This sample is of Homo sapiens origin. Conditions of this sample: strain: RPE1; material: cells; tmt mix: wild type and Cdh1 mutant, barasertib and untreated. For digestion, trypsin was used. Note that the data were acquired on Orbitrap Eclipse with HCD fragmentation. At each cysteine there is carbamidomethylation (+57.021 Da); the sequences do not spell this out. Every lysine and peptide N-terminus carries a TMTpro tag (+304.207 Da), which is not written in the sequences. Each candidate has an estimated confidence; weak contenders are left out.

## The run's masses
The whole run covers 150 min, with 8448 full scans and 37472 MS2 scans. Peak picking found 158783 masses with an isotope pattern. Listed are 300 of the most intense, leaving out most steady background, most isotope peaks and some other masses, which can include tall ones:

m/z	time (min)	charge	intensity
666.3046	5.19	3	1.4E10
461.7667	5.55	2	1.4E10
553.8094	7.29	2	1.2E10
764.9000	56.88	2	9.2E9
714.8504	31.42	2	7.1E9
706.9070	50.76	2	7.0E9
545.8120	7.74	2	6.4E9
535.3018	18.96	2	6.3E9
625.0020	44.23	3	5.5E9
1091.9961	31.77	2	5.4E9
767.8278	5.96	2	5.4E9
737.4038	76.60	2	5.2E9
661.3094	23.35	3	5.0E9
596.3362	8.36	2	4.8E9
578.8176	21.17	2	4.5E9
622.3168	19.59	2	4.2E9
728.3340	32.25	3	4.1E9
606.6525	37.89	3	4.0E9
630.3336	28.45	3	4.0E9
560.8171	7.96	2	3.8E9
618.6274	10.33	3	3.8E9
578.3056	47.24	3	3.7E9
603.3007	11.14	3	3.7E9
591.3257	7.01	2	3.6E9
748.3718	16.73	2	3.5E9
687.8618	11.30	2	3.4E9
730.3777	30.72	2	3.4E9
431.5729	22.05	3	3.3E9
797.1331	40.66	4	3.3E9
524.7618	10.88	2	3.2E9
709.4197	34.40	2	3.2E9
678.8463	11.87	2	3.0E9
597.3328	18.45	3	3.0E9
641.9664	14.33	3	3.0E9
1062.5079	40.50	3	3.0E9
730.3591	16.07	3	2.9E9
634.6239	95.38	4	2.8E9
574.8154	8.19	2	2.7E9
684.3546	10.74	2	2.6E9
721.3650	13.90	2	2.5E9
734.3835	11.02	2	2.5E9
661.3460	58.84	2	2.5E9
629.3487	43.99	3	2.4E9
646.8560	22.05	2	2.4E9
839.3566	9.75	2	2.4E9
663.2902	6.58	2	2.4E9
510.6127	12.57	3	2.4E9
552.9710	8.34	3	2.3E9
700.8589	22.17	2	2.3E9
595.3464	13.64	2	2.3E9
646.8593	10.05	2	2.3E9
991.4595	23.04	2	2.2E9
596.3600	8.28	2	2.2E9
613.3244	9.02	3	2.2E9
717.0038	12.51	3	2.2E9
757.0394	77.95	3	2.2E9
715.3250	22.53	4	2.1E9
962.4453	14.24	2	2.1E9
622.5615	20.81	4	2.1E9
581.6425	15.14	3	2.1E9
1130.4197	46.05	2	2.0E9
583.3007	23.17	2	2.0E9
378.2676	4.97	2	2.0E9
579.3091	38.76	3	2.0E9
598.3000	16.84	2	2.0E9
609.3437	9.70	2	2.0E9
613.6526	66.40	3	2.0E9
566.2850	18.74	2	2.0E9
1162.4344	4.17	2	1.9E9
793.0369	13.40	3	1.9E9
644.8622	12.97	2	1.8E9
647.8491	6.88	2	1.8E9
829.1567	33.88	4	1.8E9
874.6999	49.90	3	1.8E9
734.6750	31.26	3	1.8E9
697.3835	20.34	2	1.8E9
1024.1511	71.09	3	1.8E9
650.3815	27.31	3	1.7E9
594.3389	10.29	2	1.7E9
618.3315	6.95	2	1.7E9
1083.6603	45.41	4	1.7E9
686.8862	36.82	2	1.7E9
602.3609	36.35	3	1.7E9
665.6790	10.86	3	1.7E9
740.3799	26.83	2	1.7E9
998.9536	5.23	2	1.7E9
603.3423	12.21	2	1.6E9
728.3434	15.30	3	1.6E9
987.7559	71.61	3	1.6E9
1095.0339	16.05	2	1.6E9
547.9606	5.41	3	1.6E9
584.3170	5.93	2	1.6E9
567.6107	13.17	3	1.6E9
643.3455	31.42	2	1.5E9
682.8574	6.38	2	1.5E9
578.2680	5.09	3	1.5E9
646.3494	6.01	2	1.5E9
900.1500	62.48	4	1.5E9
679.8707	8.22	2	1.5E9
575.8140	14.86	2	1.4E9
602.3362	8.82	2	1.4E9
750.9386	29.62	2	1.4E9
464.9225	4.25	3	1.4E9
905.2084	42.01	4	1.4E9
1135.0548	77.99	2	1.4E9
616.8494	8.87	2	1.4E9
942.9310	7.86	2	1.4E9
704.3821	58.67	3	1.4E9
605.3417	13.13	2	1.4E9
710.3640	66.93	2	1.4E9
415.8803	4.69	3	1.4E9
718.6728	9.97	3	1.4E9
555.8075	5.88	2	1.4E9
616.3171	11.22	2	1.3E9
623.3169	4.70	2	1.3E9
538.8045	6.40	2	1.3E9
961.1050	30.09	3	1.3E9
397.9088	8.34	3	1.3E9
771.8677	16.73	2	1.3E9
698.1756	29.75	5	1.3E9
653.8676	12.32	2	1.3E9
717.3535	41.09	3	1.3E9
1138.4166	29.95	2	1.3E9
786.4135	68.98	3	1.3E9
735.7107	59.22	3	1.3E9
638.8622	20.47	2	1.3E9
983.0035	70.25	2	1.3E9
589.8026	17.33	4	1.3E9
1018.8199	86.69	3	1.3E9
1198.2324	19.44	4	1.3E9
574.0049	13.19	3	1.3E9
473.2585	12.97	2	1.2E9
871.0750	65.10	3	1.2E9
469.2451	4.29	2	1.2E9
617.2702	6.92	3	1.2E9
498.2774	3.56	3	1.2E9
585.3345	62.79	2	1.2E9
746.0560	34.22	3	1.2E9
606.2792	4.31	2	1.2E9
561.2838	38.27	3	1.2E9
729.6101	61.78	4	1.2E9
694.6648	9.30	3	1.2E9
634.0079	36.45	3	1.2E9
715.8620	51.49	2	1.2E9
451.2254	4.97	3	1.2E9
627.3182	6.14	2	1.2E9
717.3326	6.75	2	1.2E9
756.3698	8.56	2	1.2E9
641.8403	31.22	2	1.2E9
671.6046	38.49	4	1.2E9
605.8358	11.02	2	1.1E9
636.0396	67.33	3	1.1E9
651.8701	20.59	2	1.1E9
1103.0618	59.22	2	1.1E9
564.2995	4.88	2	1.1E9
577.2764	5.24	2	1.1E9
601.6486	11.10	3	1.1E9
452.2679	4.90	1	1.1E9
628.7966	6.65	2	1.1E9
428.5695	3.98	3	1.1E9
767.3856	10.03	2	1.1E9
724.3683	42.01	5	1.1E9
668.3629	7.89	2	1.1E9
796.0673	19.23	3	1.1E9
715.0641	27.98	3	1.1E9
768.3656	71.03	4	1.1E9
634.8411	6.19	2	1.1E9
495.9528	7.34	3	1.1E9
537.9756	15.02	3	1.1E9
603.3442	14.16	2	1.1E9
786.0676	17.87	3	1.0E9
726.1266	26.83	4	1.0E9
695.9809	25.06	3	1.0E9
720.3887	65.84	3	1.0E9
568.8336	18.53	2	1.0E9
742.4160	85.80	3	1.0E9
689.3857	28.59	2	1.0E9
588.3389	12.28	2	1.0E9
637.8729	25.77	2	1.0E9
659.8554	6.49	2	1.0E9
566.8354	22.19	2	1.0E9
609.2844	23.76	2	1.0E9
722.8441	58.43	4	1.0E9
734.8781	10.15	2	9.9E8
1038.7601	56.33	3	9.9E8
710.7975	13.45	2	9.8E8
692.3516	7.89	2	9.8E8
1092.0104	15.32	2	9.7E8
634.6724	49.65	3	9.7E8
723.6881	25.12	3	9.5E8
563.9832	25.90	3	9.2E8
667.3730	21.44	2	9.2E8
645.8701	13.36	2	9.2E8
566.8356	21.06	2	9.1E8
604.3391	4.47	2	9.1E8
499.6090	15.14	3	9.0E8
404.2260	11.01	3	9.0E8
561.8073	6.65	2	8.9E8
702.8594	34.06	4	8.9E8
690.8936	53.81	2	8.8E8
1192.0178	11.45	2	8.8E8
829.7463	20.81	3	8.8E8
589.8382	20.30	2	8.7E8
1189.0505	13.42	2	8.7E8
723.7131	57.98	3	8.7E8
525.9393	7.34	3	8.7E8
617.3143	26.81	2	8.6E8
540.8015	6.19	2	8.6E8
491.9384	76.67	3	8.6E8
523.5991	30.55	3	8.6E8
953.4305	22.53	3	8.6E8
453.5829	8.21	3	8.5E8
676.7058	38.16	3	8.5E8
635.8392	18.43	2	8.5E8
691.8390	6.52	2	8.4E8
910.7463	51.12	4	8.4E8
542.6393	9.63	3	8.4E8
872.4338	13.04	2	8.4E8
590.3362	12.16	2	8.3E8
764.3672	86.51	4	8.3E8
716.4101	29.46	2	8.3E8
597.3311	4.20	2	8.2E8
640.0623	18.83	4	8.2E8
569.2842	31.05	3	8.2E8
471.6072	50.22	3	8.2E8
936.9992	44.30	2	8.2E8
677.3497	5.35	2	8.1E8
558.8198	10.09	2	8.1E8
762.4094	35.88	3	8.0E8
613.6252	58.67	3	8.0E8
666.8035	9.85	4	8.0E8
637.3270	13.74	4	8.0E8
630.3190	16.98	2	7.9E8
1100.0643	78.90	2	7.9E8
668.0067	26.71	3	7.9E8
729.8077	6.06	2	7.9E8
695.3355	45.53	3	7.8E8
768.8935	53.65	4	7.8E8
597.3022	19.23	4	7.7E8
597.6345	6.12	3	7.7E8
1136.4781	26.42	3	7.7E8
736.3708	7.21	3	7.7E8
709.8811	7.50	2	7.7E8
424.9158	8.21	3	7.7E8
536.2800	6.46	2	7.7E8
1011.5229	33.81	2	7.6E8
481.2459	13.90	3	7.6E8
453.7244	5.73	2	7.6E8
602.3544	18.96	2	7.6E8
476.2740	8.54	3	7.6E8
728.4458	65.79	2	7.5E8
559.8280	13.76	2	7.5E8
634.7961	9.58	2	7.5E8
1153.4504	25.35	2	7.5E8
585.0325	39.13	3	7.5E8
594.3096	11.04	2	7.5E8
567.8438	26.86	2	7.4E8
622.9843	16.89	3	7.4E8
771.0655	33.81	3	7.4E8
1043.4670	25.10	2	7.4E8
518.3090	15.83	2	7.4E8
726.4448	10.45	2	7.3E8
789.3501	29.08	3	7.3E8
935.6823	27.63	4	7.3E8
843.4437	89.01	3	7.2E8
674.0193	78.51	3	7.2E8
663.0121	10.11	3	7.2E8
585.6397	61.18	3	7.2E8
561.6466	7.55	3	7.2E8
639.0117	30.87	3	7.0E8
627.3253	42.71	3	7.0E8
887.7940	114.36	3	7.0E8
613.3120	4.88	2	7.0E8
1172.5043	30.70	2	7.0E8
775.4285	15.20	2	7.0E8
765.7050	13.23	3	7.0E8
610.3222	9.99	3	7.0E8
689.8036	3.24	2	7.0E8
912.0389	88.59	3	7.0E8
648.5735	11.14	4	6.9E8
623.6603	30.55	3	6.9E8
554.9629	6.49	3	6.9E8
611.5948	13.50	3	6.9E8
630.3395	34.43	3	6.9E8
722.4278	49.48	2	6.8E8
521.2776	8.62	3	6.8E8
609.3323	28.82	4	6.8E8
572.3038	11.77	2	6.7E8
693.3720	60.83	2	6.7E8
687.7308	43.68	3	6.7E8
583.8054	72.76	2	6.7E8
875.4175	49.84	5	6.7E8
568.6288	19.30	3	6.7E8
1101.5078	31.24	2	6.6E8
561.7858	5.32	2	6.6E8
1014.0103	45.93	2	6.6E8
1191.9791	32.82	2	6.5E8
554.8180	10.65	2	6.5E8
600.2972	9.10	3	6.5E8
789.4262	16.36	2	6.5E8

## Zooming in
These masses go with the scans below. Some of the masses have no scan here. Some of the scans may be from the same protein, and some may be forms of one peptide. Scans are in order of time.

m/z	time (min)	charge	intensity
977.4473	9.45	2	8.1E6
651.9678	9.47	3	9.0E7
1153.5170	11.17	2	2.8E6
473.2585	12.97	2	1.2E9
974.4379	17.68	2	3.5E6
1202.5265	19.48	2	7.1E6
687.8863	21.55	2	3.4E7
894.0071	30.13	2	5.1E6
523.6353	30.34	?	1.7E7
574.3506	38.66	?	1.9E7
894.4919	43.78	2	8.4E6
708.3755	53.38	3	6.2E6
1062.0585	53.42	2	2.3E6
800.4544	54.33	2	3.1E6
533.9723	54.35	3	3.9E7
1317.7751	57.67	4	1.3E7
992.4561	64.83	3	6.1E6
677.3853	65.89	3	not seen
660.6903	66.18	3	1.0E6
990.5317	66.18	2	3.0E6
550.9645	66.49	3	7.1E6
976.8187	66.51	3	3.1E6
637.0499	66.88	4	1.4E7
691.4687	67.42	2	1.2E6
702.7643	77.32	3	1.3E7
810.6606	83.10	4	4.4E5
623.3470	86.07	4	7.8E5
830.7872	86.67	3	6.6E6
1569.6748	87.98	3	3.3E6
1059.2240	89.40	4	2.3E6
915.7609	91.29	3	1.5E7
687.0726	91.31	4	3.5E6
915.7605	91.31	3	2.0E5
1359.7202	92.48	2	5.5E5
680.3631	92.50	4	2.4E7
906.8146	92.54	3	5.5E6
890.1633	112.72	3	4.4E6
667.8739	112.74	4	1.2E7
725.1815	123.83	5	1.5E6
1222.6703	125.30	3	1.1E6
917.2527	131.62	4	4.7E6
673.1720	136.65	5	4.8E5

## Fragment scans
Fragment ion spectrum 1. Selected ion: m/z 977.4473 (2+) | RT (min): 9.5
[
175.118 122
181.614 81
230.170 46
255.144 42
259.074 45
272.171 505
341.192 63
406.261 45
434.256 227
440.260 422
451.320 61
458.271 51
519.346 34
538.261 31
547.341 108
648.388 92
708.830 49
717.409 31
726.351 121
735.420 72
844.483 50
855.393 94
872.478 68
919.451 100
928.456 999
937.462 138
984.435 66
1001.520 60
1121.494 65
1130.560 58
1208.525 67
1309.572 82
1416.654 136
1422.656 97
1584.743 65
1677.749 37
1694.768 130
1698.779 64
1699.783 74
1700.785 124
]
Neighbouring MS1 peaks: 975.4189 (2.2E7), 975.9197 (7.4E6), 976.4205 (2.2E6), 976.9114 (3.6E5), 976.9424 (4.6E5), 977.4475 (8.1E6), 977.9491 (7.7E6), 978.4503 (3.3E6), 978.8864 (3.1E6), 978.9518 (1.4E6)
Sequences that fit:
#1 EITSHEEGGGDVS(+79.97)PR, 99%
From: Isoform 3 of Ligand-dependent corepressor (LCOR, Q96JN0-3)
What each peak is:
ion	m/z
y1	175.118
y2-17	255.144
y2	272.171
y3-98	341.192
a1	406.261
b1	434.256
y4-98	440.260
a2	519.346
b2	547.341
b3	648.388
b11^2	708.830
b4-18	717.409
y8-98	726.351
b4	735.420
a5	844.483
y9-98	855.393
b5	872.478
prec-98^2	928.456
y10-98	984.435
b6	1001.520
y11-98	1121.494
b7	1130.560
y12-98	1208.525
y13-98	1309.572
b11	1416.654
y14-98	1422.656
b13-98	1584.743

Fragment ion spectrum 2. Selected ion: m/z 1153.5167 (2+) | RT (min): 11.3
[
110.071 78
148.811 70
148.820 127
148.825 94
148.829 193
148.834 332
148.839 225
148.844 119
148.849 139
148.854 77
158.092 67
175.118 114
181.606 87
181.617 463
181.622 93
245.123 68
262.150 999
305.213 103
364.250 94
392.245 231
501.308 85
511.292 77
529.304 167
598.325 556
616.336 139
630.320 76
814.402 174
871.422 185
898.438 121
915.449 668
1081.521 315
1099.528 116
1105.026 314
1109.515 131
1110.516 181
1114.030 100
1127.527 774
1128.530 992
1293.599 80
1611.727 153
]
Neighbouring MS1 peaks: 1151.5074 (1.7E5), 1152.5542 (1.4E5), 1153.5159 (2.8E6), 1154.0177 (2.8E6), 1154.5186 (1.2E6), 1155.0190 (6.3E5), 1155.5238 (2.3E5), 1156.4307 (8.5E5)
Sequences that fit:
#1 SHSPSS(+79.97)PDPDTPSPVGDSR, 50%
#2 SHSPS(+79.97)SPDPDTPSPVGDSR, 45%
#3 SHS(+79.97)PSSPDPDTPSPVGDSR, 5%
Localization is not certain.
From: Stromal interaction molecule 1 (STIM1, Q13586)
What each peak is (first sequence):
ion	m/z
imm(H)	110.071
y1-17	158.092
y1	175.118
y2-17	245.123
y2	262.150
intact tag	305.213
a1	364.250
b1	392.245
a2	501.308
b2-18	511.292
b2	529.304
b3-18	598.325
b3	616.336
y6	630.320
y8	814.402
y9	915.449
b8-98	1081.521
y11-18	1109.515
y11-18 iso1	1110.516
y11	1127.527
y11 iso1	1128.530
b10-98	1293.599

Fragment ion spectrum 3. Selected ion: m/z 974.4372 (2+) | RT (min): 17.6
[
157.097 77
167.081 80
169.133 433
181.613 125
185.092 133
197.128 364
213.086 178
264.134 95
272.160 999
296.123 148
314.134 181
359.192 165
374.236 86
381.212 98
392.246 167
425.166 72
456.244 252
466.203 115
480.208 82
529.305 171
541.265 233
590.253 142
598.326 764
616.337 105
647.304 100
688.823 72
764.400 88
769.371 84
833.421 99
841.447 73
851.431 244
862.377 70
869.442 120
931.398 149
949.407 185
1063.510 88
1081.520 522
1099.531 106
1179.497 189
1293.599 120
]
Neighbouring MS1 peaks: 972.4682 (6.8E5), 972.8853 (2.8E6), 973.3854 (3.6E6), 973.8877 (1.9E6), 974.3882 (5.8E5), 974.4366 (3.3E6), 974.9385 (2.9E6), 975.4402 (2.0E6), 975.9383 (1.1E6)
Sequences that fit:
#1 SHS(+79.97)PSSPDPDTPSPVG, 50%
#2 SHSPSS(+79.97)PDPDTPSPVG, 30%
#3 SHSPS(+79.97)SPDPDTPSPVG, 20%
Localization is not certain.
From: Stromal interaction molecule 1 (STIM1, Q13586)
What each peak is (first sequence):
ion	m/z
y2-18	157.097
internal PS-18	167.081
internal PV-28	169.133
internal PS	185.092
internal PV	197.128
internal PD	213.086
y3	272.160
internal PDT-18	296.123
internal PDT	314.134
y4	359.192
internal PSPV	381.212
b1	392.246
internal PDPD	425.166
y5	456.244
b2	529.305
b8-98^2	541.265
b8^2	590.253
b3-98	598.326
b10-98^2	647.304
y8	769.371
b5-18	862.377
b6-98	869.442
b6-18	949.407
b8-98	1081.520
b8	1179.497
b10-98	1293.599

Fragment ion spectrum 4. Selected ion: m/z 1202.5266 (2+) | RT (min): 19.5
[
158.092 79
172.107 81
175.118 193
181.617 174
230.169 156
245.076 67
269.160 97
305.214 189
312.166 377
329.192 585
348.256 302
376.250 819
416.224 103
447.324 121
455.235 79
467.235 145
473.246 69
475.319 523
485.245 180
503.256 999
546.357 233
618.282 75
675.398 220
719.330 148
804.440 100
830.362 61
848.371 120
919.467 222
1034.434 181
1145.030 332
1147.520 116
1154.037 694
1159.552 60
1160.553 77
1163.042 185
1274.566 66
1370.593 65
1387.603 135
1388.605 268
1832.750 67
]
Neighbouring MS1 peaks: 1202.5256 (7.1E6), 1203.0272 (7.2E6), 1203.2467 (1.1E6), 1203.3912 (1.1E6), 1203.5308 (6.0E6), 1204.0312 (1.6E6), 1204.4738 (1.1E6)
Sequences that fit:
#1 AVAEEDNGS(+79.97)IGEETDSSPGR, 99%
From: Stromal interaction molecule 1 (STIM1, Q13586)
What each peak is:
ion	m/z
y1-17	158.092
y1	175.118
internal ED	245.076
intact tag	305.214
y3-17	312.166
y3	329.192
a1	348.256
b1	376.250
y4	416.224
a2	447.324
b2	475.319
y5-18	485.245
y5	503.256
b3	546.357
y6	618.282
b4	675.398
y7	719.330
b5	804.440
y8-18	830.362
y8	848.371
b6	919.467
y10	1034.434
y11	1147.520
b9-98	1159.552
b9-98 iso1	1160.553
y14-98	1387.603

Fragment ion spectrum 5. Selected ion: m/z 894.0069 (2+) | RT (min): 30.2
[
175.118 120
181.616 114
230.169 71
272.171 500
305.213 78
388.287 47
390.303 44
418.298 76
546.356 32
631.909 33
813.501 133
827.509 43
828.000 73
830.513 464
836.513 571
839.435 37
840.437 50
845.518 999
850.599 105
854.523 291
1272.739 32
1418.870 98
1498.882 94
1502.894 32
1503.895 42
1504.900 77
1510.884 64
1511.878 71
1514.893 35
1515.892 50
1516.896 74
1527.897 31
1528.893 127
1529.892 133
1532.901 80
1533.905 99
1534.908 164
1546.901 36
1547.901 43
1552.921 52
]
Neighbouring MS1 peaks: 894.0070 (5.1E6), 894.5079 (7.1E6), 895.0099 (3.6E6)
Sequences that fit:
#1 IKPNLSSS(+79.97)PR, 75%
#2 IKPNLS(+79.97)SSPR, 5%
#3 IKPNLSS(+79.97)SPR, 5%
Localization is not certain.
From: Isoform 3 of Ligand-dependent corepressor (LCOR, Q96JN0-3)
What each peak is (first sequence):
ion	m/z
y1	175.118
y2	272.171
intact tag	305.213
a1	390.303
b1	418.298
y8-98	839.435
b2	850.599
b9-98	1514.893
b9-98 iso1	1515.892
b9-98 iso2	1516.896

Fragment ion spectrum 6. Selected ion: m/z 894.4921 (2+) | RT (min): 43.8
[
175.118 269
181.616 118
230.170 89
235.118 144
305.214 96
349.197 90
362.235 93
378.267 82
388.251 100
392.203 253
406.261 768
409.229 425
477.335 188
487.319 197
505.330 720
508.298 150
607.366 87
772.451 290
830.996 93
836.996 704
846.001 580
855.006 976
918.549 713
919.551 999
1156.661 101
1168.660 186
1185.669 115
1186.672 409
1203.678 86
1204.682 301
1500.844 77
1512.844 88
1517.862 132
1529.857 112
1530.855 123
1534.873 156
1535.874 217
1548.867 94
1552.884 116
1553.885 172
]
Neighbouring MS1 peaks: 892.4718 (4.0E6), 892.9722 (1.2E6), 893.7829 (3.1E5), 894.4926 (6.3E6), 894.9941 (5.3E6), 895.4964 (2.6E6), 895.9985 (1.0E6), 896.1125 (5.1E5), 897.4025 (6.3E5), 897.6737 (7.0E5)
Sequences that fit:
#1 TVPST(+79.97)PTLVVPHR, 70%
#2 TVPS(+79.97)TPTLVVPHR, 30%
Localization is not certain.
From: Nucleoprotein TPR (TPR, P12270)
What each peak is (first sequence):
ion	m/z
y1	175.118
intact tag	305.214
a1	378.267
y3-17	392.203
b1	406.261
y3	409.229
a2	477.335
b2-18	487.319
b2	505.330
y4	508.298
y5	607.366
b5-98	772.451
y8	918.549
y11-98	1185.669

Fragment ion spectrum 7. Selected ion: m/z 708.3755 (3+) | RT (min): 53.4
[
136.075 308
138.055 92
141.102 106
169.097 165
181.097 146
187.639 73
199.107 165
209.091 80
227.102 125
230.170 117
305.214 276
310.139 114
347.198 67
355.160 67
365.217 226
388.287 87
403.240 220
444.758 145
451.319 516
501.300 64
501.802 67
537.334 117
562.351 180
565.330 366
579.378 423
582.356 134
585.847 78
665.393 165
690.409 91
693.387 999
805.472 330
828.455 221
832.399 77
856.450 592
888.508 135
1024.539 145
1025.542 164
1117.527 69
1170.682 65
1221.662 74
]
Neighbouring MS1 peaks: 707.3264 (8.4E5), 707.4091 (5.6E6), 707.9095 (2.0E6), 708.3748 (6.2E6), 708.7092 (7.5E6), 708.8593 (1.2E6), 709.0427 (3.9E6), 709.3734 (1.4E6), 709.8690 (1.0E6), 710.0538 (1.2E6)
Sequences that fit:
#1 PYQYPALT(+79.97)PEQK, 99%
From: Fructose-bisphosphate aldolase A (ALDOA, P04075)
What each peak is:
ion	m/z
imm(Y)	136.075
internal PA-28	141.102
internal PA	169.097
internal PE-28	199.107
internal PE-18	209.091
internal PE	227.102
intact tag	305.214
internal PEQ	355.160
y4^2	403.240
y5-98^2	444.758
y1	451.319
y6-98^2	501.300
y6-98^2 iso1	501.802
a2	537.334
y2-17	562.351
b2	565.330
y2	579.378
a3	665.393
y3-18	690.409
b3	693.387
y4	805.472
a4	828.455
b4	856.450
y5-98	888.508
b6	1024.539
b6 iso1	1025.542

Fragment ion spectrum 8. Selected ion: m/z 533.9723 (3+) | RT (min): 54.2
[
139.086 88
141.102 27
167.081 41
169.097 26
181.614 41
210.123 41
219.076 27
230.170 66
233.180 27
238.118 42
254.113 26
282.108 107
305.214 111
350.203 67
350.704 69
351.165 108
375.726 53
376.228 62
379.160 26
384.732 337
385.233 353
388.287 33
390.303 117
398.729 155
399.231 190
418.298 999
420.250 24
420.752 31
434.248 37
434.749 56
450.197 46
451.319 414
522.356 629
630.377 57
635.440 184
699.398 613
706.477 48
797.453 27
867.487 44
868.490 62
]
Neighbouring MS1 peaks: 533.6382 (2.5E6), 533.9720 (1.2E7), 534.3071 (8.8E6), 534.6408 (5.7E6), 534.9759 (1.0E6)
Sequences that fit:
#1 LPDS(+79.97)PALAK, 99%
From: Stromal interaction molecule 1 (STIM1, Q13586)
What each peak is:
ion	m/z
internal PA-28	141.102
internal PA	169.097
intact tag	305.214
a1	390.303
b1	418.298
y1	451.319
y2	522.356
b3	630.377
y3	635.440
b4-98	699.398
y4	706.477
b6-98	867.487

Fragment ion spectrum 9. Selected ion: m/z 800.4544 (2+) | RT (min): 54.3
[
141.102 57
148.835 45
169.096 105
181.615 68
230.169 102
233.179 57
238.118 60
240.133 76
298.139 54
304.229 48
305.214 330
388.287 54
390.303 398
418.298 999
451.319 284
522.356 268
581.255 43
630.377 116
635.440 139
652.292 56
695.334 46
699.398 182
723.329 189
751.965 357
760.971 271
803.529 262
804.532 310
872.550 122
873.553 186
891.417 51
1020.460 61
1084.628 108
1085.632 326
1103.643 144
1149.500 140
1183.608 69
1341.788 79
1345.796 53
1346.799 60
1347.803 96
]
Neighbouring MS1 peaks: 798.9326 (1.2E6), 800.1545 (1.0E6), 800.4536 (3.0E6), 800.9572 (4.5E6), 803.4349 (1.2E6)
Same neutral mass as scan 8, in a different charge state and at about the same time. Recurring here: scan 8's b1, b3, y1, y2 and y3.
Sequences that fit:
#1 LPDS(+79.97)PALAK, 99%
From: Stromal interaction molecule 1 (STIM1, Q13586)
What each peak is:
ion	m/z
internal PA-28	141.102
internal PA	169.096
intact tag	305.214
a1	390.303
b1	418.298
y1	451.319
y2	522.356
b3	630.377
y3	635.440
b4-98	699.398
y5	803.529
y6-98	872.550
y8-98	1084.628

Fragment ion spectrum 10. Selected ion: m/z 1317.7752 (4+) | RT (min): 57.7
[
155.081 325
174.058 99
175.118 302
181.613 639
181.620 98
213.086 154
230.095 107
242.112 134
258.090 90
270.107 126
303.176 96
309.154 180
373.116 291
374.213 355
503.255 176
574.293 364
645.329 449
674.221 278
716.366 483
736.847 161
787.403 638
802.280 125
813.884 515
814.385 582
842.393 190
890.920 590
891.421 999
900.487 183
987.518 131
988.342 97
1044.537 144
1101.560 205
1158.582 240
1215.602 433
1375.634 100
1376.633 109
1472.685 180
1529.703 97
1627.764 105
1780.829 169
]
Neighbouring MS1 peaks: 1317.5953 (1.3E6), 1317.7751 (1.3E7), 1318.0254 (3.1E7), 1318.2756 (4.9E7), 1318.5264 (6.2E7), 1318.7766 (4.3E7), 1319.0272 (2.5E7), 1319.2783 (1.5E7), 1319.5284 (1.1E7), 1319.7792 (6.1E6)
Sequences that fit: not identified

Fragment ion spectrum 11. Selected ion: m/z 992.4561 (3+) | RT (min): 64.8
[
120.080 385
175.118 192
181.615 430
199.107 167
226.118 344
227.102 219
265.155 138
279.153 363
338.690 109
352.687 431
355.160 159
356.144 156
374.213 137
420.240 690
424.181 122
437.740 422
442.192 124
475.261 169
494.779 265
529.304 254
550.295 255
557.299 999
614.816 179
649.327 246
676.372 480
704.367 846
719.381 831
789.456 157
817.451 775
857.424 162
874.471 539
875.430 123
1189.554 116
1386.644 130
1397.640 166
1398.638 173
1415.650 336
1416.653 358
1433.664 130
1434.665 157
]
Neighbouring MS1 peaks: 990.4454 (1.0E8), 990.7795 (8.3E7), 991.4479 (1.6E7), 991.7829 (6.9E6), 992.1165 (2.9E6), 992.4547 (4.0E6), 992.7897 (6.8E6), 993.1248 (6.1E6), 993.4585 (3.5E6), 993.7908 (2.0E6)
Sequences that fit:
#1 DHFLGPQESFPEENASS(+79.97)PFTQAR, 55%
#2 DHFLGPQES(+79.97)FPEENASSPFTQAR, 35%
#3 DHFLGPQESFPEENAS(+79.97)SPFTQAR, 10%
Localization is not certain.
From: Protein unc-13 homolog B (UNC13B, O14795)
What each peak is (first sequence):
ion	m/z
imm(F)	120.080
y1	175.118
internal PE-28	199.107
internal PQ	226.118
internal PE	227.102
b2^2	279.153
b3^2	352.687
internal PQE	355.160
internal PEE	356.144
y3	374.213
b1	420.240
b5^2	437.740
internal PQES	442.192
y4	475.261
a2	529.304
b7^2	550.295
b2	557.299
b8^2	614.816
b9-18^2	649.327
a3	676.372
b3	704.367
y6	719.381
a4	789.456
b4	817.451
b5	874.471
y8-98	875.430
y11-98	1189.554
y13-98	1415.650
y13-98 iso1	1416.653

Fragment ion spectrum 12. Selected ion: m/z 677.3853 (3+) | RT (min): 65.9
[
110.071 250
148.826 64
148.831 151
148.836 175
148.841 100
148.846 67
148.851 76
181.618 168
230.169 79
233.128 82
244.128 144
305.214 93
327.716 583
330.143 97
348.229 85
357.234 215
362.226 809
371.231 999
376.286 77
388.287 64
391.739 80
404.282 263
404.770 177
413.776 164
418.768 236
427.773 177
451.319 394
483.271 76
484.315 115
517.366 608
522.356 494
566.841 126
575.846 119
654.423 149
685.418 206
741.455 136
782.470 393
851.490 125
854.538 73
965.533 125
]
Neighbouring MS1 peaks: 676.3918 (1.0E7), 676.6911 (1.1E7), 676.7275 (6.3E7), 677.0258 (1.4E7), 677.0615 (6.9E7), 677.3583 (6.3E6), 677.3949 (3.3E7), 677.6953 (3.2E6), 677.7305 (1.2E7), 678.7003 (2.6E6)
Sequences that fit:
#1 VIHSILNS(+79.97)PYAK, 99%
From: Tubulin gamma-2 chain (TUBG2, Q9NRH3) (or a close relative)
What each peak is:
ion	m/z
imm(H)	110.071
intact tag	305.214
b3^2	327.716
b4-18^2	362.226
b4^2	371.231
a1	376.286
y4^2	391.739
b1	404.282
b5-18^2	418.768
b5^2	427.773
y1	451.319
y6-98^2	483.271
b6^2	484.315
b2	517.366
y2	522.356
b8-98^2	575.846
b3	654.423
y3	685.418
b4	741.455
y4	782.470
y5-98	851.490
b5	854.538
y6-98	965.533

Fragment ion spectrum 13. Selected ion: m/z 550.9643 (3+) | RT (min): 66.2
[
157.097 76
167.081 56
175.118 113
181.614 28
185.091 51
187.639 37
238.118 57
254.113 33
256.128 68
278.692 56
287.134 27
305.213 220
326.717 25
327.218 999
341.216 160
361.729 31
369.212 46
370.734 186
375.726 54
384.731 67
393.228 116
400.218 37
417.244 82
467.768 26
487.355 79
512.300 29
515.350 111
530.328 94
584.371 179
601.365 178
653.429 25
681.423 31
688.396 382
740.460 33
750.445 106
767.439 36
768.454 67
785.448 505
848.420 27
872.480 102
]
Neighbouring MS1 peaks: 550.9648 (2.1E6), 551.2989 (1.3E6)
Sequences that fit:
#1 PIS(+79.97)PSPSAILER, 99%
From: Sickle tail protein homolog (KIAA1217, Q5T5P2)
What each peak is:
ion	m/z
internal PS-28	157.097
internal PS-18	167.081
y1	175.118
internal PS	185.091
internal PSA-18	238.118
internal PSA	256.128
y2-17	287.134
intact tag	305.213
internal PSAI	369.212
y7^2	393.228
y3-17	400.218
y3	417.244
a2	487.355
b2	515.350
y4	530.328
b3-98	584.371
y5	601.365
b4-98	681.423
y6	688.396
y7-18	767.439
b5-98	768.454
y7	785.448
b5-18	848.420
y8	872.480

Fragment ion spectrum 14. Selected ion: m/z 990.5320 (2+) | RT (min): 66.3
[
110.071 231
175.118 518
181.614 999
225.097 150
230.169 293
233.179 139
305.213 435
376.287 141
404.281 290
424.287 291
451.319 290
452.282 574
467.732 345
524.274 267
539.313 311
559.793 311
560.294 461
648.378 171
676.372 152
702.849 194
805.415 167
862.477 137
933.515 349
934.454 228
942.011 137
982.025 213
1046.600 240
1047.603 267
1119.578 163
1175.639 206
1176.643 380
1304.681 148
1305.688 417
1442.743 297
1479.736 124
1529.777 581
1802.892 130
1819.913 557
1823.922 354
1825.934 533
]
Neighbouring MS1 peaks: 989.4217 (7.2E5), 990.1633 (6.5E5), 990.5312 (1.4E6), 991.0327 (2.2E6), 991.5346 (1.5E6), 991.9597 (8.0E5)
Sequences that fit:
#1 FSHEEIAMATVTALR, 99%
From: Fructose-bisphosphate aldolase A (ALDOA, P04075)
What each peak is:
ion	m/z
imm(H)	110.071
y1	175.118
intact tag	305.213
a1	424.287
b1	452.282
b2	539.313
b7^2	559.793
a3	648.378
b3	676.372
b4	805.415
y8	862.477
y9	933.515
b5	934.454
y10	1046.600
y10 iso1	1047.603
y11	1175.639
y12	1304.681

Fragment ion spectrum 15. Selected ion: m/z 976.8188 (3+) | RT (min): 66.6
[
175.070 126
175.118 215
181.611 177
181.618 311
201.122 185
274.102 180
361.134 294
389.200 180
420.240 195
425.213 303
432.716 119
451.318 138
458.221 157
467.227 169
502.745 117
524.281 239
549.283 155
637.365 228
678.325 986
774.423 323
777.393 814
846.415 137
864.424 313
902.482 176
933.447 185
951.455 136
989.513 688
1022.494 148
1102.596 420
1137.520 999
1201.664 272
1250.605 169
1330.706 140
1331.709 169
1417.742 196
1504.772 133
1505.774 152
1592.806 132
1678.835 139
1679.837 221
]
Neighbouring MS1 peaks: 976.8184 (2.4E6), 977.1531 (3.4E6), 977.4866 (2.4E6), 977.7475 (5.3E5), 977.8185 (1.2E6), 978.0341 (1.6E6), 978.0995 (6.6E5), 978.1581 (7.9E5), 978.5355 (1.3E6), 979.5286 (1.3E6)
Sequences that fit:
#1 DEEVSSADISSSSEVISQHLVSYR, 99%
From: Nucleoprotein TPR (TPR, P12270)
What each peak is:
ion	m/z
internal SS	175.070
y1	175.118
internal IS	201.122
internal SAD	274.102
internal SSAD	361.134
b1	420.240
y3	425.213
y4	524.281
b2	549.283
y5	637.365
b3	678.325
y6	774.423
b4	777.393
b5-18	846.415
b5	864.424
y7	902.482
b6-18	933.447
b6	951.455
y8	989.513
b7	1022.494
y9	1102.596
b8	1137.520
y10	1201.664
b9	1250.605
y11	1330.706
y11 iso1	1331.709
y12	1417.742
y13	1504.772
y13 iso1	1505.774
y15	1678.835
y15 iso1	1679.837

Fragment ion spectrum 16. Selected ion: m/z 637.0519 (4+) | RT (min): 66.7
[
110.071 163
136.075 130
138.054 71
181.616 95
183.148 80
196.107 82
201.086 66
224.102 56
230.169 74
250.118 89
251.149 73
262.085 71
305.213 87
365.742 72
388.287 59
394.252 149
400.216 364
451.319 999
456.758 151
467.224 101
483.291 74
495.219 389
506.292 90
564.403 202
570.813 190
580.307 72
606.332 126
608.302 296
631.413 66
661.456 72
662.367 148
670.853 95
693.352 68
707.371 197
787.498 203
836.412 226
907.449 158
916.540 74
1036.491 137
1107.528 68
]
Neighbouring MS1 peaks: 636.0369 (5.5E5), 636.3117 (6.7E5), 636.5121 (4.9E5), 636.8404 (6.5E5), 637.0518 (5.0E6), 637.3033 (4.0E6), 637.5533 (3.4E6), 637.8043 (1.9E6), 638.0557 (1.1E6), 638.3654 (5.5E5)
Sequences that fit: unidentified

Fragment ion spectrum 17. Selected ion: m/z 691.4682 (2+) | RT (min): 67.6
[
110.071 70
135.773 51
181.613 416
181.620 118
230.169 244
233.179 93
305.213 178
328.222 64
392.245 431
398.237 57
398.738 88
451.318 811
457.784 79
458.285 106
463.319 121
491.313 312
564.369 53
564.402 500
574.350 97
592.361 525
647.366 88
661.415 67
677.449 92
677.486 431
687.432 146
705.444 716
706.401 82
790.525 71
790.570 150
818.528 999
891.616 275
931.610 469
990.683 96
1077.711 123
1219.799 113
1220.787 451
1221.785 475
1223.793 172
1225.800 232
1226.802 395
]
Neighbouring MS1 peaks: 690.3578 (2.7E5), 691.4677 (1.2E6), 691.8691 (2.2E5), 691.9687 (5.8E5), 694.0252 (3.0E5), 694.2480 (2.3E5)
Sequences that fit:
#1 SVTLLIK, 99%
From: T-complex protein 1 subunit zeta (CCT6A, P40227)
What each peak is:
ion	m/z
intact tag	305.213
internal TLL	328.222
b1	392.245
y1	451.318
a2	463.319
b2	491.313
a3	564.369
y2	564.402
b3-18	574.350
b3	592.361
a4	677.449
y3	677.486
b4-18	687.432
b4	705.444
y4	790.570
b5	818.528
y5	891.616
b6	931.610
y6	990.683

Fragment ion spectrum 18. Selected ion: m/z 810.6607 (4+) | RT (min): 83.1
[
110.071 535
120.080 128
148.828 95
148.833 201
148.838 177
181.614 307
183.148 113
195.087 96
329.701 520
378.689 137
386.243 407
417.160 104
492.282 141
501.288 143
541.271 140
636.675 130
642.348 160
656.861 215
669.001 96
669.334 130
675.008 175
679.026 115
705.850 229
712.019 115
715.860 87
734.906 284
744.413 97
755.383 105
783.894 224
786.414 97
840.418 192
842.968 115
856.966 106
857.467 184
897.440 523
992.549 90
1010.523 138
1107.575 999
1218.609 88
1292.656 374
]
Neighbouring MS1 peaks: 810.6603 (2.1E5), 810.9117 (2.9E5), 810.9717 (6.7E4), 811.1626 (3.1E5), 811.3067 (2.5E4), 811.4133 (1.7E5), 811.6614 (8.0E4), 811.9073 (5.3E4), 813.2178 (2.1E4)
Sequences that fit: unknown

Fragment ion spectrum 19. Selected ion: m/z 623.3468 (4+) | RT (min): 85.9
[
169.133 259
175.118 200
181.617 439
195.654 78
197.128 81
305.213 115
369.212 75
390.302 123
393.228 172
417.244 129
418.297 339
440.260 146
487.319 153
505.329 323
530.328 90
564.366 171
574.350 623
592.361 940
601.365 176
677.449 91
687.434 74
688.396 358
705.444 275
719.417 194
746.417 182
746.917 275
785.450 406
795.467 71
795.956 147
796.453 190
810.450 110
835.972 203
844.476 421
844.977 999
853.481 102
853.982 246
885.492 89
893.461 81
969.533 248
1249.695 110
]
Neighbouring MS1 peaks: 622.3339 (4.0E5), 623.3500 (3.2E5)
Compared with scan 13, the neutral mass is about 839.49 Da heavier. The peaks in common include scan 13's y1, y3, y4, y5, y6, y7 and y7^2.
Sequences that fit:
#1 ISSLPVSRPIS(+79.97)PSPSAILER, 75%
#2 ISSLPVS(+79.97)RPISPSPSAILER, 20%
Localization is not certain.
From: Sickle tail protein homolog (KIAA1217, Q5T5P2)
What each peak is (first sequence):
ion	m/z
internal PV-28	169.133
y1	175.118
internal PV	197.128
intact tag	305.213
internal PSAI	369.212
a1	390.302
y7^2	393.228
y3	417.244
b1	418.297
internal PVSR	440.260
b2-18	487.319
b2	505.329
y4	530.328
a3	564.366
b3-18	574.350
b3	592.361
y5	601.365
a4	677.449
b4-18	687.434
y6	688.396
b4	705.444
y14-98^2	746.417
y14-98^2 iso1	746.917
y7	785.450
y15-98^2	795.956
y15-98^2 iso1	796.453
y16-98^2	844.476
y16^2	893.461
y9	969.533

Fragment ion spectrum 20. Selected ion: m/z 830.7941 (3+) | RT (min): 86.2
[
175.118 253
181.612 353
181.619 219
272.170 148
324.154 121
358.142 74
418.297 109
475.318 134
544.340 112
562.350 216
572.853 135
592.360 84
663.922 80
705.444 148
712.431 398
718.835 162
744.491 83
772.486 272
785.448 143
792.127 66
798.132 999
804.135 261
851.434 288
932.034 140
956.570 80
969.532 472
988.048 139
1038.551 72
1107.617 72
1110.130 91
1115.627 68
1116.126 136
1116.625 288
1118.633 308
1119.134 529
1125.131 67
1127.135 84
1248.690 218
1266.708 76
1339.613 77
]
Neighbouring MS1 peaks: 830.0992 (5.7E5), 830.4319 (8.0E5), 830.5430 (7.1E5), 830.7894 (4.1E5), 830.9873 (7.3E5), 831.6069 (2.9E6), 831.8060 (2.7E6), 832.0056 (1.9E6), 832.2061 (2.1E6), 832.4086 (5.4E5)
Sequences that fit:
#1 ISSLPVSRPIS(+79.97)PSPSAILER, 90%
From: Sickle tail protein homolog (KIAA1217, Q5T5P2)
What each peak is:
ion	m/z
y1	175.118
b1	418.297
b8^2	572.853
b3	592.360
b4	705.444
b11-98^2	712.431
y7	785.448
prec-98^3	798.132
b16-98^2	932.034
y9	969.532
y19-98^2	988.048
y10-98	1038.551
y12-98	1248.690

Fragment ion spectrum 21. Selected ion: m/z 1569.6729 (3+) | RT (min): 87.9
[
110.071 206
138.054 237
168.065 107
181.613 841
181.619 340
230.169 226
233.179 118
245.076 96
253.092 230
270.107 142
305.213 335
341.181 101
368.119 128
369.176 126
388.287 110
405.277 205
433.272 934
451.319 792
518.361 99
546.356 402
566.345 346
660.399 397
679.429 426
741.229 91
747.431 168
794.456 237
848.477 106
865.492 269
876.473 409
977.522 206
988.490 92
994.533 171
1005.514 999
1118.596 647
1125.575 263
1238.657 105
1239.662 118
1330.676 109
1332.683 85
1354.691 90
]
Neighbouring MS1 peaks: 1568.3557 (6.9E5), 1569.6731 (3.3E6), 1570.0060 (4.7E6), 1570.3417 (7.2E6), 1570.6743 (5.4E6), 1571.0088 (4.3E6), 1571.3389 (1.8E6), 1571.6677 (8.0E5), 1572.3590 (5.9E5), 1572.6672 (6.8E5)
Sequences that fit:
#1 QLNSEELPDGVLES(+79.97)DDDEDEDDEEDHDIMEADLDK, 90%
From: LisH domain-containing protein ARMC9 (ARMC9, Q7Z3E5)
What each peak is:
ion	m/z
imm(H)	110.071
internal DE	245.076
internal DH	253.092
internal PDG	270.107
intact tag	305.213
internal DHD	368.119
internal PDGV	369.176
a1	405.277
b1	433.272
y1	451.319
a2	518.361
b2	546.356
y2	566.345
b3	660.399
y3	679.429
b4	747.431
y4	794.456
a5	848.477
y5	865.492
b5	876.473
a6	977.522
b6-17	988.490
y6	994.533
b6	1005.514
b7	1118.596
y7	1125.575
y8	1238.657
y8 iso1	1239.662
b9	1330.676

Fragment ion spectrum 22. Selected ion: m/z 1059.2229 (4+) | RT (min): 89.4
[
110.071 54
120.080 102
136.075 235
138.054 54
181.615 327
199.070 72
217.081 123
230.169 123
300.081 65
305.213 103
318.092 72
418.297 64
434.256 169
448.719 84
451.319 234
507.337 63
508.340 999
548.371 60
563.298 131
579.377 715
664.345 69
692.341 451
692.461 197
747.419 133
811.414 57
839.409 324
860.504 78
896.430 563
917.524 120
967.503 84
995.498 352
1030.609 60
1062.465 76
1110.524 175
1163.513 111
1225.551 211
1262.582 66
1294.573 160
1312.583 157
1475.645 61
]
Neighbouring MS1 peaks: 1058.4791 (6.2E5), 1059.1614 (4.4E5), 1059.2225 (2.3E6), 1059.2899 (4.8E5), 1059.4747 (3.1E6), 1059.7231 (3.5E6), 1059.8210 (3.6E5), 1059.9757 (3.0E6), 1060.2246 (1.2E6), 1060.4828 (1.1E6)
Sequences that fit:
#1 EEEFGVDDSYSEQGAQDSPTHLEMMES(+79.97)ELAGK, 40%
#2 EEEFGVDDSYSEQGAQDS(+79.97)PTHLEMMESELAGK, 35%
#3 EEEFGVDDSYS(+79.97)EQGAQDSPTHLEMMESELAGK, 10%
#4 EEEFGVDDSYSEQGAQDSPT(+79.97)HLEMMESELAGK, 5%
Localization is not certain.
From: A-kinase anchor protein 9 (AKAP9, Q99996)
What each peak is (first sequence):
ion	m/z
imm(H)	110.071
imm(F)	120.080
imm(Y)	136.075
internal SE-18	199.070
internal SE	217.081
internal DDS-18	300.081
intact tag	305.213
internal DDS	318.092
b1	434.256
y1	451.319
y2	508.340
b2	563.298
y3	579.377
a3	664.345
b3	692.341
y4	692.461
a4	811.414
b4	839.409
b5	896.430
a6	967.503
b6	995.498
b7	1110.524
b8	1225.551
b9-18	1294.573
b9	1312.583
b10	1475.645

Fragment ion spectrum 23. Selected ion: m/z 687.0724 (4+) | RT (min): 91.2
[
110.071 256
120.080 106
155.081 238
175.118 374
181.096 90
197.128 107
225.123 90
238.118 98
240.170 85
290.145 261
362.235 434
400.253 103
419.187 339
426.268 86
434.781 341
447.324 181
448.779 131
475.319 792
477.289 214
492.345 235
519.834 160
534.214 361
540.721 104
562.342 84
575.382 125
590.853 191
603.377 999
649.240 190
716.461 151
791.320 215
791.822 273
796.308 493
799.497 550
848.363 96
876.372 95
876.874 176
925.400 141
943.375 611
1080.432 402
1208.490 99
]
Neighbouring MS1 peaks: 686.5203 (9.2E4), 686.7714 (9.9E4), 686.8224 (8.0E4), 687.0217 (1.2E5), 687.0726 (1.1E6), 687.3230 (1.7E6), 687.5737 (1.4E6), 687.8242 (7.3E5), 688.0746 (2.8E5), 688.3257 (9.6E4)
Sequences that fit:
#1 GLQLT(+79.97)PGIGGMQQHFFDDEDR, 99%
From: Nucleoprotein TPR (TPR, P12270)
What each peak is:
ion	m/z
imm(H)	110.071
imm(F)	120.080
internal PG	155.081
y1	175.118
y2	290.145
b1	362.235
y3	419.187
a2	447.324
b2	475.319
y4	534.214
y8^2	540.721
a3	575.382
b3	603.377
y5	649.240
b4	716.461
y13^2	791.320
y13^2 iso1	791.822
y6	796.308
b5-98	799.497
y15^2	876.372
y15^2 iso1	876.874
y7	943.375
y8	1080.432
y9	1208.490

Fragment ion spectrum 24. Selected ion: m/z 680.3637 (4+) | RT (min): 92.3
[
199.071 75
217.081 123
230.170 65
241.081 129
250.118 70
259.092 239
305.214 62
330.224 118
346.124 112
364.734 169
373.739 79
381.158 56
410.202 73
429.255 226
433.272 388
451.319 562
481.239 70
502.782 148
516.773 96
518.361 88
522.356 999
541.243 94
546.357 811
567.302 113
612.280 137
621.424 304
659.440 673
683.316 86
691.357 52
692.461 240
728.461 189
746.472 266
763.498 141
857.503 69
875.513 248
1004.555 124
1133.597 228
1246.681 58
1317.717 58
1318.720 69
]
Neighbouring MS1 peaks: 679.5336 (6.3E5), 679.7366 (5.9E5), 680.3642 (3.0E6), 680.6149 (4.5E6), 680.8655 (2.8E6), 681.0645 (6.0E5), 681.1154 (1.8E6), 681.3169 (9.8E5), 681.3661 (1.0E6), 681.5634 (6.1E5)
Sequences that fit:
#1 GAILSEEELAAMS(+79.97)PTAAAVAK, 85%
#2 GAILSEEELAAMSPT(+79.97)AAAVAK, 15%
Localization is not certain.
From: Nucleoprotein TPR (TPR, P12270)
What each peak is (first sequence):
ion	m/z
internal SE-18	199.071
internal SE	217.081
internal EE-18	241.081
internal EE	259.092
intact tag	305.214
internal SEE	346.124
y5-17^2	373.739
b2	433.272
y1	451.319
a3	518.361
y2	522.356
b3	546.357
y3	621.424
b4	659.440
y4	692.461
b5-18	728.461
b5	746.472
y5	763.498
b6-18	857.503
b6	875.513
b7	1004.555
b8	1133.597
b9	1246.681
b10	1317.717
b10 iso1	1318.720

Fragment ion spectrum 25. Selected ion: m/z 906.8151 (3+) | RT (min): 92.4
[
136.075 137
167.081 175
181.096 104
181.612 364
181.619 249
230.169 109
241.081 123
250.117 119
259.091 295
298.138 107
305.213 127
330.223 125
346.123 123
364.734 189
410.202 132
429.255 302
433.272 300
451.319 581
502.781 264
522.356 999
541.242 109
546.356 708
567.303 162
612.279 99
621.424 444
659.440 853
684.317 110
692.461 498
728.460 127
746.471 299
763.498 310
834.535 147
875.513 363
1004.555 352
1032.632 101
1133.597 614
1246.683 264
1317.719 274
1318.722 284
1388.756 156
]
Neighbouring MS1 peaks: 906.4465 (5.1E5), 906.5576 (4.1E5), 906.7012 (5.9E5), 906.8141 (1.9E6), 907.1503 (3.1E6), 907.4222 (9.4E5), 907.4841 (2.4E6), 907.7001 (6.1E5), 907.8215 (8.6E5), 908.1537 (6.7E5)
Same neutral mass as scan 24, in a different charge state and at about the same time. The peaks in common include that scan's b8, b9, b10, y1, y2, y3, y4 and y5.
Sequences that fit:
#1 GAILSEEELAAMS(+79.97)PTAAAVAK, 98%
From: Nucleoprotein TPR (TPR, P12270)
What each peak is:
ion	m/z
internal EE-18	241.081
internal EE	259.091
intact tag	305.213
internal SEE	346.123
b2	433.272
y1	451.319
y2	522.356
b3	546.356
y3	621.424
b4	659.440
y4	692.461
b5-18	728.460
b5	746.471
y5	763.498
y6	834.535
b6	875.513
b7	1004.555
y8	1032.632
b8	1133.597
b9	1246.683
b10	1317.719
b10 iso1	1318.722
b11	1388.756

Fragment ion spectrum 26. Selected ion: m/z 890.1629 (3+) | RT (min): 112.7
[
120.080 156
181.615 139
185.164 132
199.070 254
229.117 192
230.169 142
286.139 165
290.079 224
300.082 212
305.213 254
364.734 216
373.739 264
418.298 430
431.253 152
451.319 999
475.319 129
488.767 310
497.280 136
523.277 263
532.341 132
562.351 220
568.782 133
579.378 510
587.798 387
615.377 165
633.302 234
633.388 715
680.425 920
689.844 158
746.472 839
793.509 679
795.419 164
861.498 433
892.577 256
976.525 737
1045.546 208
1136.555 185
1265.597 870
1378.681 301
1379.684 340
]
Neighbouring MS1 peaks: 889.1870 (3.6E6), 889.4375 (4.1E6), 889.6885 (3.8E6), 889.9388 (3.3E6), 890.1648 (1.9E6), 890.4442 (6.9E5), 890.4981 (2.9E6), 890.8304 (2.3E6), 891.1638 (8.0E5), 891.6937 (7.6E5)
Sequences that fit:
#1 LGGTIDDCELVEGLVLTQK, 99%
From: T-complex protein 1 subunit delta (CCT4, P50991)
What each peak is:
ion	m/z
internal ID	229.117
internal VEG	286.139
internal CE	290.079
intact tag	305.213
b1	418.298
y1	451.319
b2	475.319
b3	532.341
y2-17	562.351
y2	579.378
b4-18	615.377
b4	633.388
y3	680.425
b5	746.472
y4	793.509
b6	861.498
y5	892.577
b7	976.525
b8	1136.555
b9	1265.597
b10	1378.681
b10 iso1	1379.684

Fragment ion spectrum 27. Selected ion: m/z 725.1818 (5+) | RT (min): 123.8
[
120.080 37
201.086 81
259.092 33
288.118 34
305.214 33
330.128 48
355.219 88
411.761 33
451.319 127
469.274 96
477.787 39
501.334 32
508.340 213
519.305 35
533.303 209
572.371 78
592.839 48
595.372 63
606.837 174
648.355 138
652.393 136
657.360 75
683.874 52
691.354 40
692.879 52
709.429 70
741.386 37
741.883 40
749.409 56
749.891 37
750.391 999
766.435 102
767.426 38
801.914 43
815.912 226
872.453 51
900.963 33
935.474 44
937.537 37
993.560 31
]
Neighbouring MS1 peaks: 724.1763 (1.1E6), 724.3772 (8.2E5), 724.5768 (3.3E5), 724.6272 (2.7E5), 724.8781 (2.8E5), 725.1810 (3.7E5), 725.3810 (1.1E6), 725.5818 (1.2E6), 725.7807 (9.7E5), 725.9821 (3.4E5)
Sequences that fit:
#1 PVAHIDQFTADMLGSAELAEEVNLNGSGK, 99%
From: T-complex protein 1 subunit delta (CCT4, P50991)
What each peak is:
ion	m/z
imm(F)	120.080
internal AE	201.086
internal EE	259.092
internal TAD	288.118
intact tag	305.214
internal AEE	330.128
b4^2	355.219
b5^2	411.761
y1	451.319
b6^2	469.274
b2	501.334
y2	508.340
b7^2	533.303
b3	572.371
y3	595.372
b8^2	606.837
b9-18^2	648.355
y4	652.393
b9^2	657.360
b10-18^2	683.874
b10^2	692.879
b4	709.429
b11-18^2	741.386
b11-17^2	741.883
y5-17	749.409
b11^2	750.391
y5	766.435
b12^2	815.912
b13^2	872.453
b14^2	900.963
b15-18^2	935.474
b6	937.537
y7	993.560

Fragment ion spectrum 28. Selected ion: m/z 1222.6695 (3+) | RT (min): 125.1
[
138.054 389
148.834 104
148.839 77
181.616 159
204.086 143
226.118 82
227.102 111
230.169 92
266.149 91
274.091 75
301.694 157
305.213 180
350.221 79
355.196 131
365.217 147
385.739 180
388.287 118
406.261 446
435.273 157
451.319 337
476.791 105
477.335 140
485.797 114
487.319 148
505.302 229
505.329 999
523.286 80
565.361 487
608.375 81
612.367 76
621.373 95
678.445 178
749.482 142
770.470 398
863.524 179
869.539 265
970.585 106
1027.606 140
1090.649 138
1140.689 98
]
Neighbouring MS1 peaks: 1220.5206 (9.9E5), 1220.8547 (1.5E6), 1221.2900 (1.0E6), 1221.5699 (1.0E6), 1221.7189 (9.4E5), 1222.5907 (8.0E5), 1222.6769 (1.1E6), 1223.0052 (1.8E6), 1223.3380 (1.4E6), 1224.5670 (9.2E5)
Sequences that fit:
#1 TVPPAVTGITFLSGGQSEEEASINLNAINK, 90%
From: Fructose-bisphosphate aldolase A (ALDOA, P04075)
What each peak is:
ion	m/z
internal PPA	266.149
intact tag	305.213
internal VPPA	365.217
b1	406.261
y1	451.319
a2	477.335
b2-18	487.319
b2	505.329
internal PPAVTG	523.286
y2	565.361
y3	678.445
y4	749.482
b5	770.470
y5	863.524
b6	869.539
b7	970.585
b8	1027.606
y7	1090.649
b9	1140.689

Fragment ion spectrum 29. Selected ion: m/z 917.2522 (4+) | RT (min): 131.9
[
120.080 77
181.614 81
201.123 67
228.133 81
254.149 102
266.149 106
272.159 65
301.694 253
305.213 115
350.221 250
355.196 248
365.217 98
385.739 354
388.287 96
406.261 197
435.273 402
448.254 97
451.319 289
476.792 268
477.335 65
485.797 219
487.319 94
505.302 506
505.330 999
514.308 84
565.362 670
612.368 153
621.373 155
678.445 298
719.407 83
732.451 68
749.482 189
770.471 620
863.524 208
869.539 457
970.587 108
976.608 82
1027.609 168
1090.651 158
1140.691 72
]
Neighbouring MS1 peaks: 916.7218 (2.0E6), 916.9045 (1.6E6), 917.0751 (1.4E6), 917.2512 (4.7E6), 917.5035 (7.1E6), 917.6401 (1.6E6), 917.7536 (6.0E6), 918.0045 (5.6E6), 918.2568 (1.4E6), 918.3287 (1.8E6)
Same neutral mass as scan 28, at another charge, but 7 min later. Shared peaks include that scan's b8, b9, y1, y2, y3, y4, y5 and y7.
Sequences that fit:
#1 TVPPAVTGITFLSGGQSEEEASINLNAINK, 90%
From: Fructose-bisphosphate aldolase A (ALDOA, P04075)
What each peak is:
ion	m/z
imm(F)	120.080
internal VT	201.123
internal IN	228.133
internal AVT-18	254.149
internal PPA	266.149
internal AVT	272.159
intact tag	305.213
internal VPPA	365.217
b1	406.261
y1	451.319
a2	477.335
b2-18	487.319
b2	505.330
y2	565.362
y3	678.445
y4-17	732.451
y4	749.482
b5	770.471
y5	863.524
b6	869.539
b7	970.587
y6	976.608
b8	1027.609
y7	1090.651
b9	1140.691

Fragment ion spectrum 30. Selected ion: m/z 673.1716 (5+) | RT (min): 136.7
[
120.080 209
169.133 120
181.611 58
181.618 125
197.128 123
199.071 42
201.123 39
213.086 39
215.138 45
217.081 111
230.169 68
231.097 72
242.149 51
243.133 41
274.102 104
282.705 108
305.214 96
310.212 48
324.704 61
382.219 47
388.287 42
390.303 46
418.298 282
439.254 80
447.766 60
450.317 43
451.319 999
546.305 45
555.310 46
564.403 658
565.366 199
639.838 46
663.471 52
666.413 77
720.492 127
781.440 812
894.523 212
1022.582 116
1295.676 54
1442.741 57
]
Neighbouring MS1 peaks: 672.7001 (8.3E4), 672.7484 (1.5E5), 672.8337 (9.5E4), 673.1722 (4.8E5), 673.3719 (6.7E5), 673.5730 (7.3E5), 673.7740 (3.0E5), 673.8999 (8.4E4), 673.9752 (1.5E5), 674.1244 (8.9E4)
Sequences that fit:
#1 IFTDLQSEGFPVIETSTLTEEGVIK, 99%
From: GTP-binding protein 4 (GTPBP4, Q9BZE4)
What each peak is:
ion	m/z
imm(F)	120.080
internal PV-28	169.133
internal PV	197.128
internal TD-18	199.071
internal ET-18	213.086
internal TL	215.138
internal TD	217.081
internal ET	231.097
internal LQ	242.149
internal IE	243.133
internal SEG	274.102
y2^2	282.705
intact tag	305.214
internal PVI	310.212
a1	390.303
b1	418.298
internal PVIE	439.254
y1	451.319
y2	564.403
b2	565.366
y3	663.471
b3	666.413
y4	720.492
b4	781.440
b5	894.523
b6	1022.582
b9	1295.676
b10	1442.741

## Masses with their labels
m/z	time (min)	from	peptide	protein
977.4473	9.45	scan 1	EITSHEEGGGDVS(+79.97)PR	LCOR
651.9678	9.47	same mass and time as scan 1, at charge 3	EITSHEEGGGDVS(+79.97)PR	LCOR
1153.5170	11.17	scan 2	SHSPSS(+79.97)PDPDTPSPVGDSR (site uncertain)	STIM1
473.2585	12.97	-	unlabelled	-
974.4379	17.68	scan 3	SHS(+79.97)PSSPDPDTPSPVG (site uncertain)	STIM1
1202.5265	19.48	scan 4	AVAEEDNGS(+79.97)IGEETDSSPGR	STIM1
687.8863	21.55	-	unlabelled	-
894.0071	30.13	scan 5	IKPNLSSS(+79.97)PR (site uncertain)	LCOR
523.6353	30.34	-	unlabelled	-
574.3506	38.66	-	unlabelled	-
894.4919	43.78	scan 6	TVPST(+79.97)PTLVVPHR (site uncertain)	TPR
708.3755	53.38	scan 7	PYQYPALT(+79.97)PEQK	ALDOA
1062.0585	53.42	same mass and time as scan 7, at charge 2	PYQYPALT(+79.97)PEQK	ALDOA
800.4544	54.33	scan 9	LPDS(+79.97)PALAK	STIM1
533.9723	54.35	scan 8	LPDS(+79.97)PALAK	STIM1
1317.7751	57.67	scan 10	unlabelled	-
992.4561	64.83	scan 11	DHFLGPQESFPEENASS(+79.97)PFTQAR (site uncertain)	UNC13B
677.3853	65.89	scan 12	VIHSILNS(+79.97)PYAK	TUBG2 (or a close relative)
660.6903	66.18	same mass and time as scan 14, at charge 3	FSHEEIAMATVTALR	ALDOA
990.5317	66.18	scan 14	FSHEEIAMATVTALR	ALDOA
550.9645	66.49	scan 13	PIS(+79.97)PSPSAILER	KIAA1217
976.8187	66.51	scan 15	DEEVSSADISSSSEVISQHLVSYR	TPR
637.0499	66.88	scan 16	unlabelled	-
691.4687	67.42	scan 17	SVTLLIK	CCT6A
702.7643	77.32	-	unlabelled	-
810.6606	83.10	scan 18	unlabelled	-
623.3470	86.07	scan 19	ISSLPVSRPIS(+79.97)PSPSAILER (site uncertain)	KIAA1217
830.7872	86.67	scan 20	ISSLPVSRPIS(+79.97)PSPSAILER	KIAA1217
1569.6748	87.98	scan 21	QLNSEELPDGVLES(+79.97)DDDEDEDDEEDHDIMEADLDK	ARMC9
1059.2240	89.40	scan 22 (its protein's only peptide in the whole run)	EEEFGVDDSYSEQGAQDSPTHLEMMES(+79.97)ELAGK (site uncertain)	AKAP9 (rests on one peptide)
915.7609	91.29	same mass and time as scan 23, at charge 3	GLQLT(+79.97)PGIGGMQQHFFDDEDR	TPR
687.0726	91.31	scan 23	GLQLT(+79.97)PGIGGMQQHFFDDEDR	TPR
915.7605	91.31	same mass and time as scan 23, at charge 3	GLQLT(+79.97)PGIGGMQQHFFDDEDR	TPR
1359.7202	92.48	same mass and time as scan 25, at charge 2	GAILSEEELAAMS(+79.97)PTAAAVAK	TPR
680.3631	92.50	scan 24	GAILSEEELAAMS(+79.97)PTAAAVAK (site uncertain)	TPR
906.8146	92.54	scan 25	GAILSEEELAAMS(+79.97)PTAAAVAK	TPR
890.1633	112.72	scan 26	LGGTIDDCELVEGLVLTQK	CCT4
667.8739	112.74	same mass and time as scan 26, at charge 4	LGGTIDDCELVEGLVLTQK	CCT4
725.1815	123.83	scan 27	PVAHIDQFTADMLGSAELAEEVNLNGSGK	CCT4
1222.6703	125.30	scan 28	TVPPAVTGITFLSGGQSEEEASINLNAINK	ALDOA
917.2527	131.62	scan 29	TVPPAVTGITFLSGGQSEEEASINLNAINK	ALDOA
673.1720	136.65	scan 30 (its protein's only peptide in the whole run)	IFTDLQSEGFPVIETSTLTEEGVIK	GTPBP4 (rests on one peptide)

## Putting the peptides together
- Scans 1 and 5: 2 peptides of Isoform 3 of Ligand-dependent corepressor (LCOR, Q96JN0-3). These scans cover residues 571-585 and 598-607 of its 1557 residues.
- Scans 2, 3, 4, 8 and 9: 4 peptides of Stromal interaction molecule 1 (STIM1, Q13586). These scans cover residues 572-580, 616-634 and 652-671 of its 685 residues.
- Scans 6, 15, 23, 24 and 25: 4 peptides of Nucleoprotein TPR (TPR, P12270). These scans cover residues 367-387, 518-541 and 2112-2145 of its 2363 residues.
- Scans 7, 14, 28 and 29: 3 peptides of Fructose-bisphosphate aldolase A (ALDOA, P04075). These scans cover residues 2-13, 244-258 and 260-289 of its 364 residues.
- Scans 13, 19 and 20: 2 peptides of Sickle tail protein homolog (KIAA1217, Q5T5P2). These scans cover residues 351-370 of its 1943 residues.
- Scans 26 and 27: 2 peptides of T-complex protein 1 subunit delta (CCT4, P50991). These scans cover residues 214-232 and 344-372 of its 539 residues.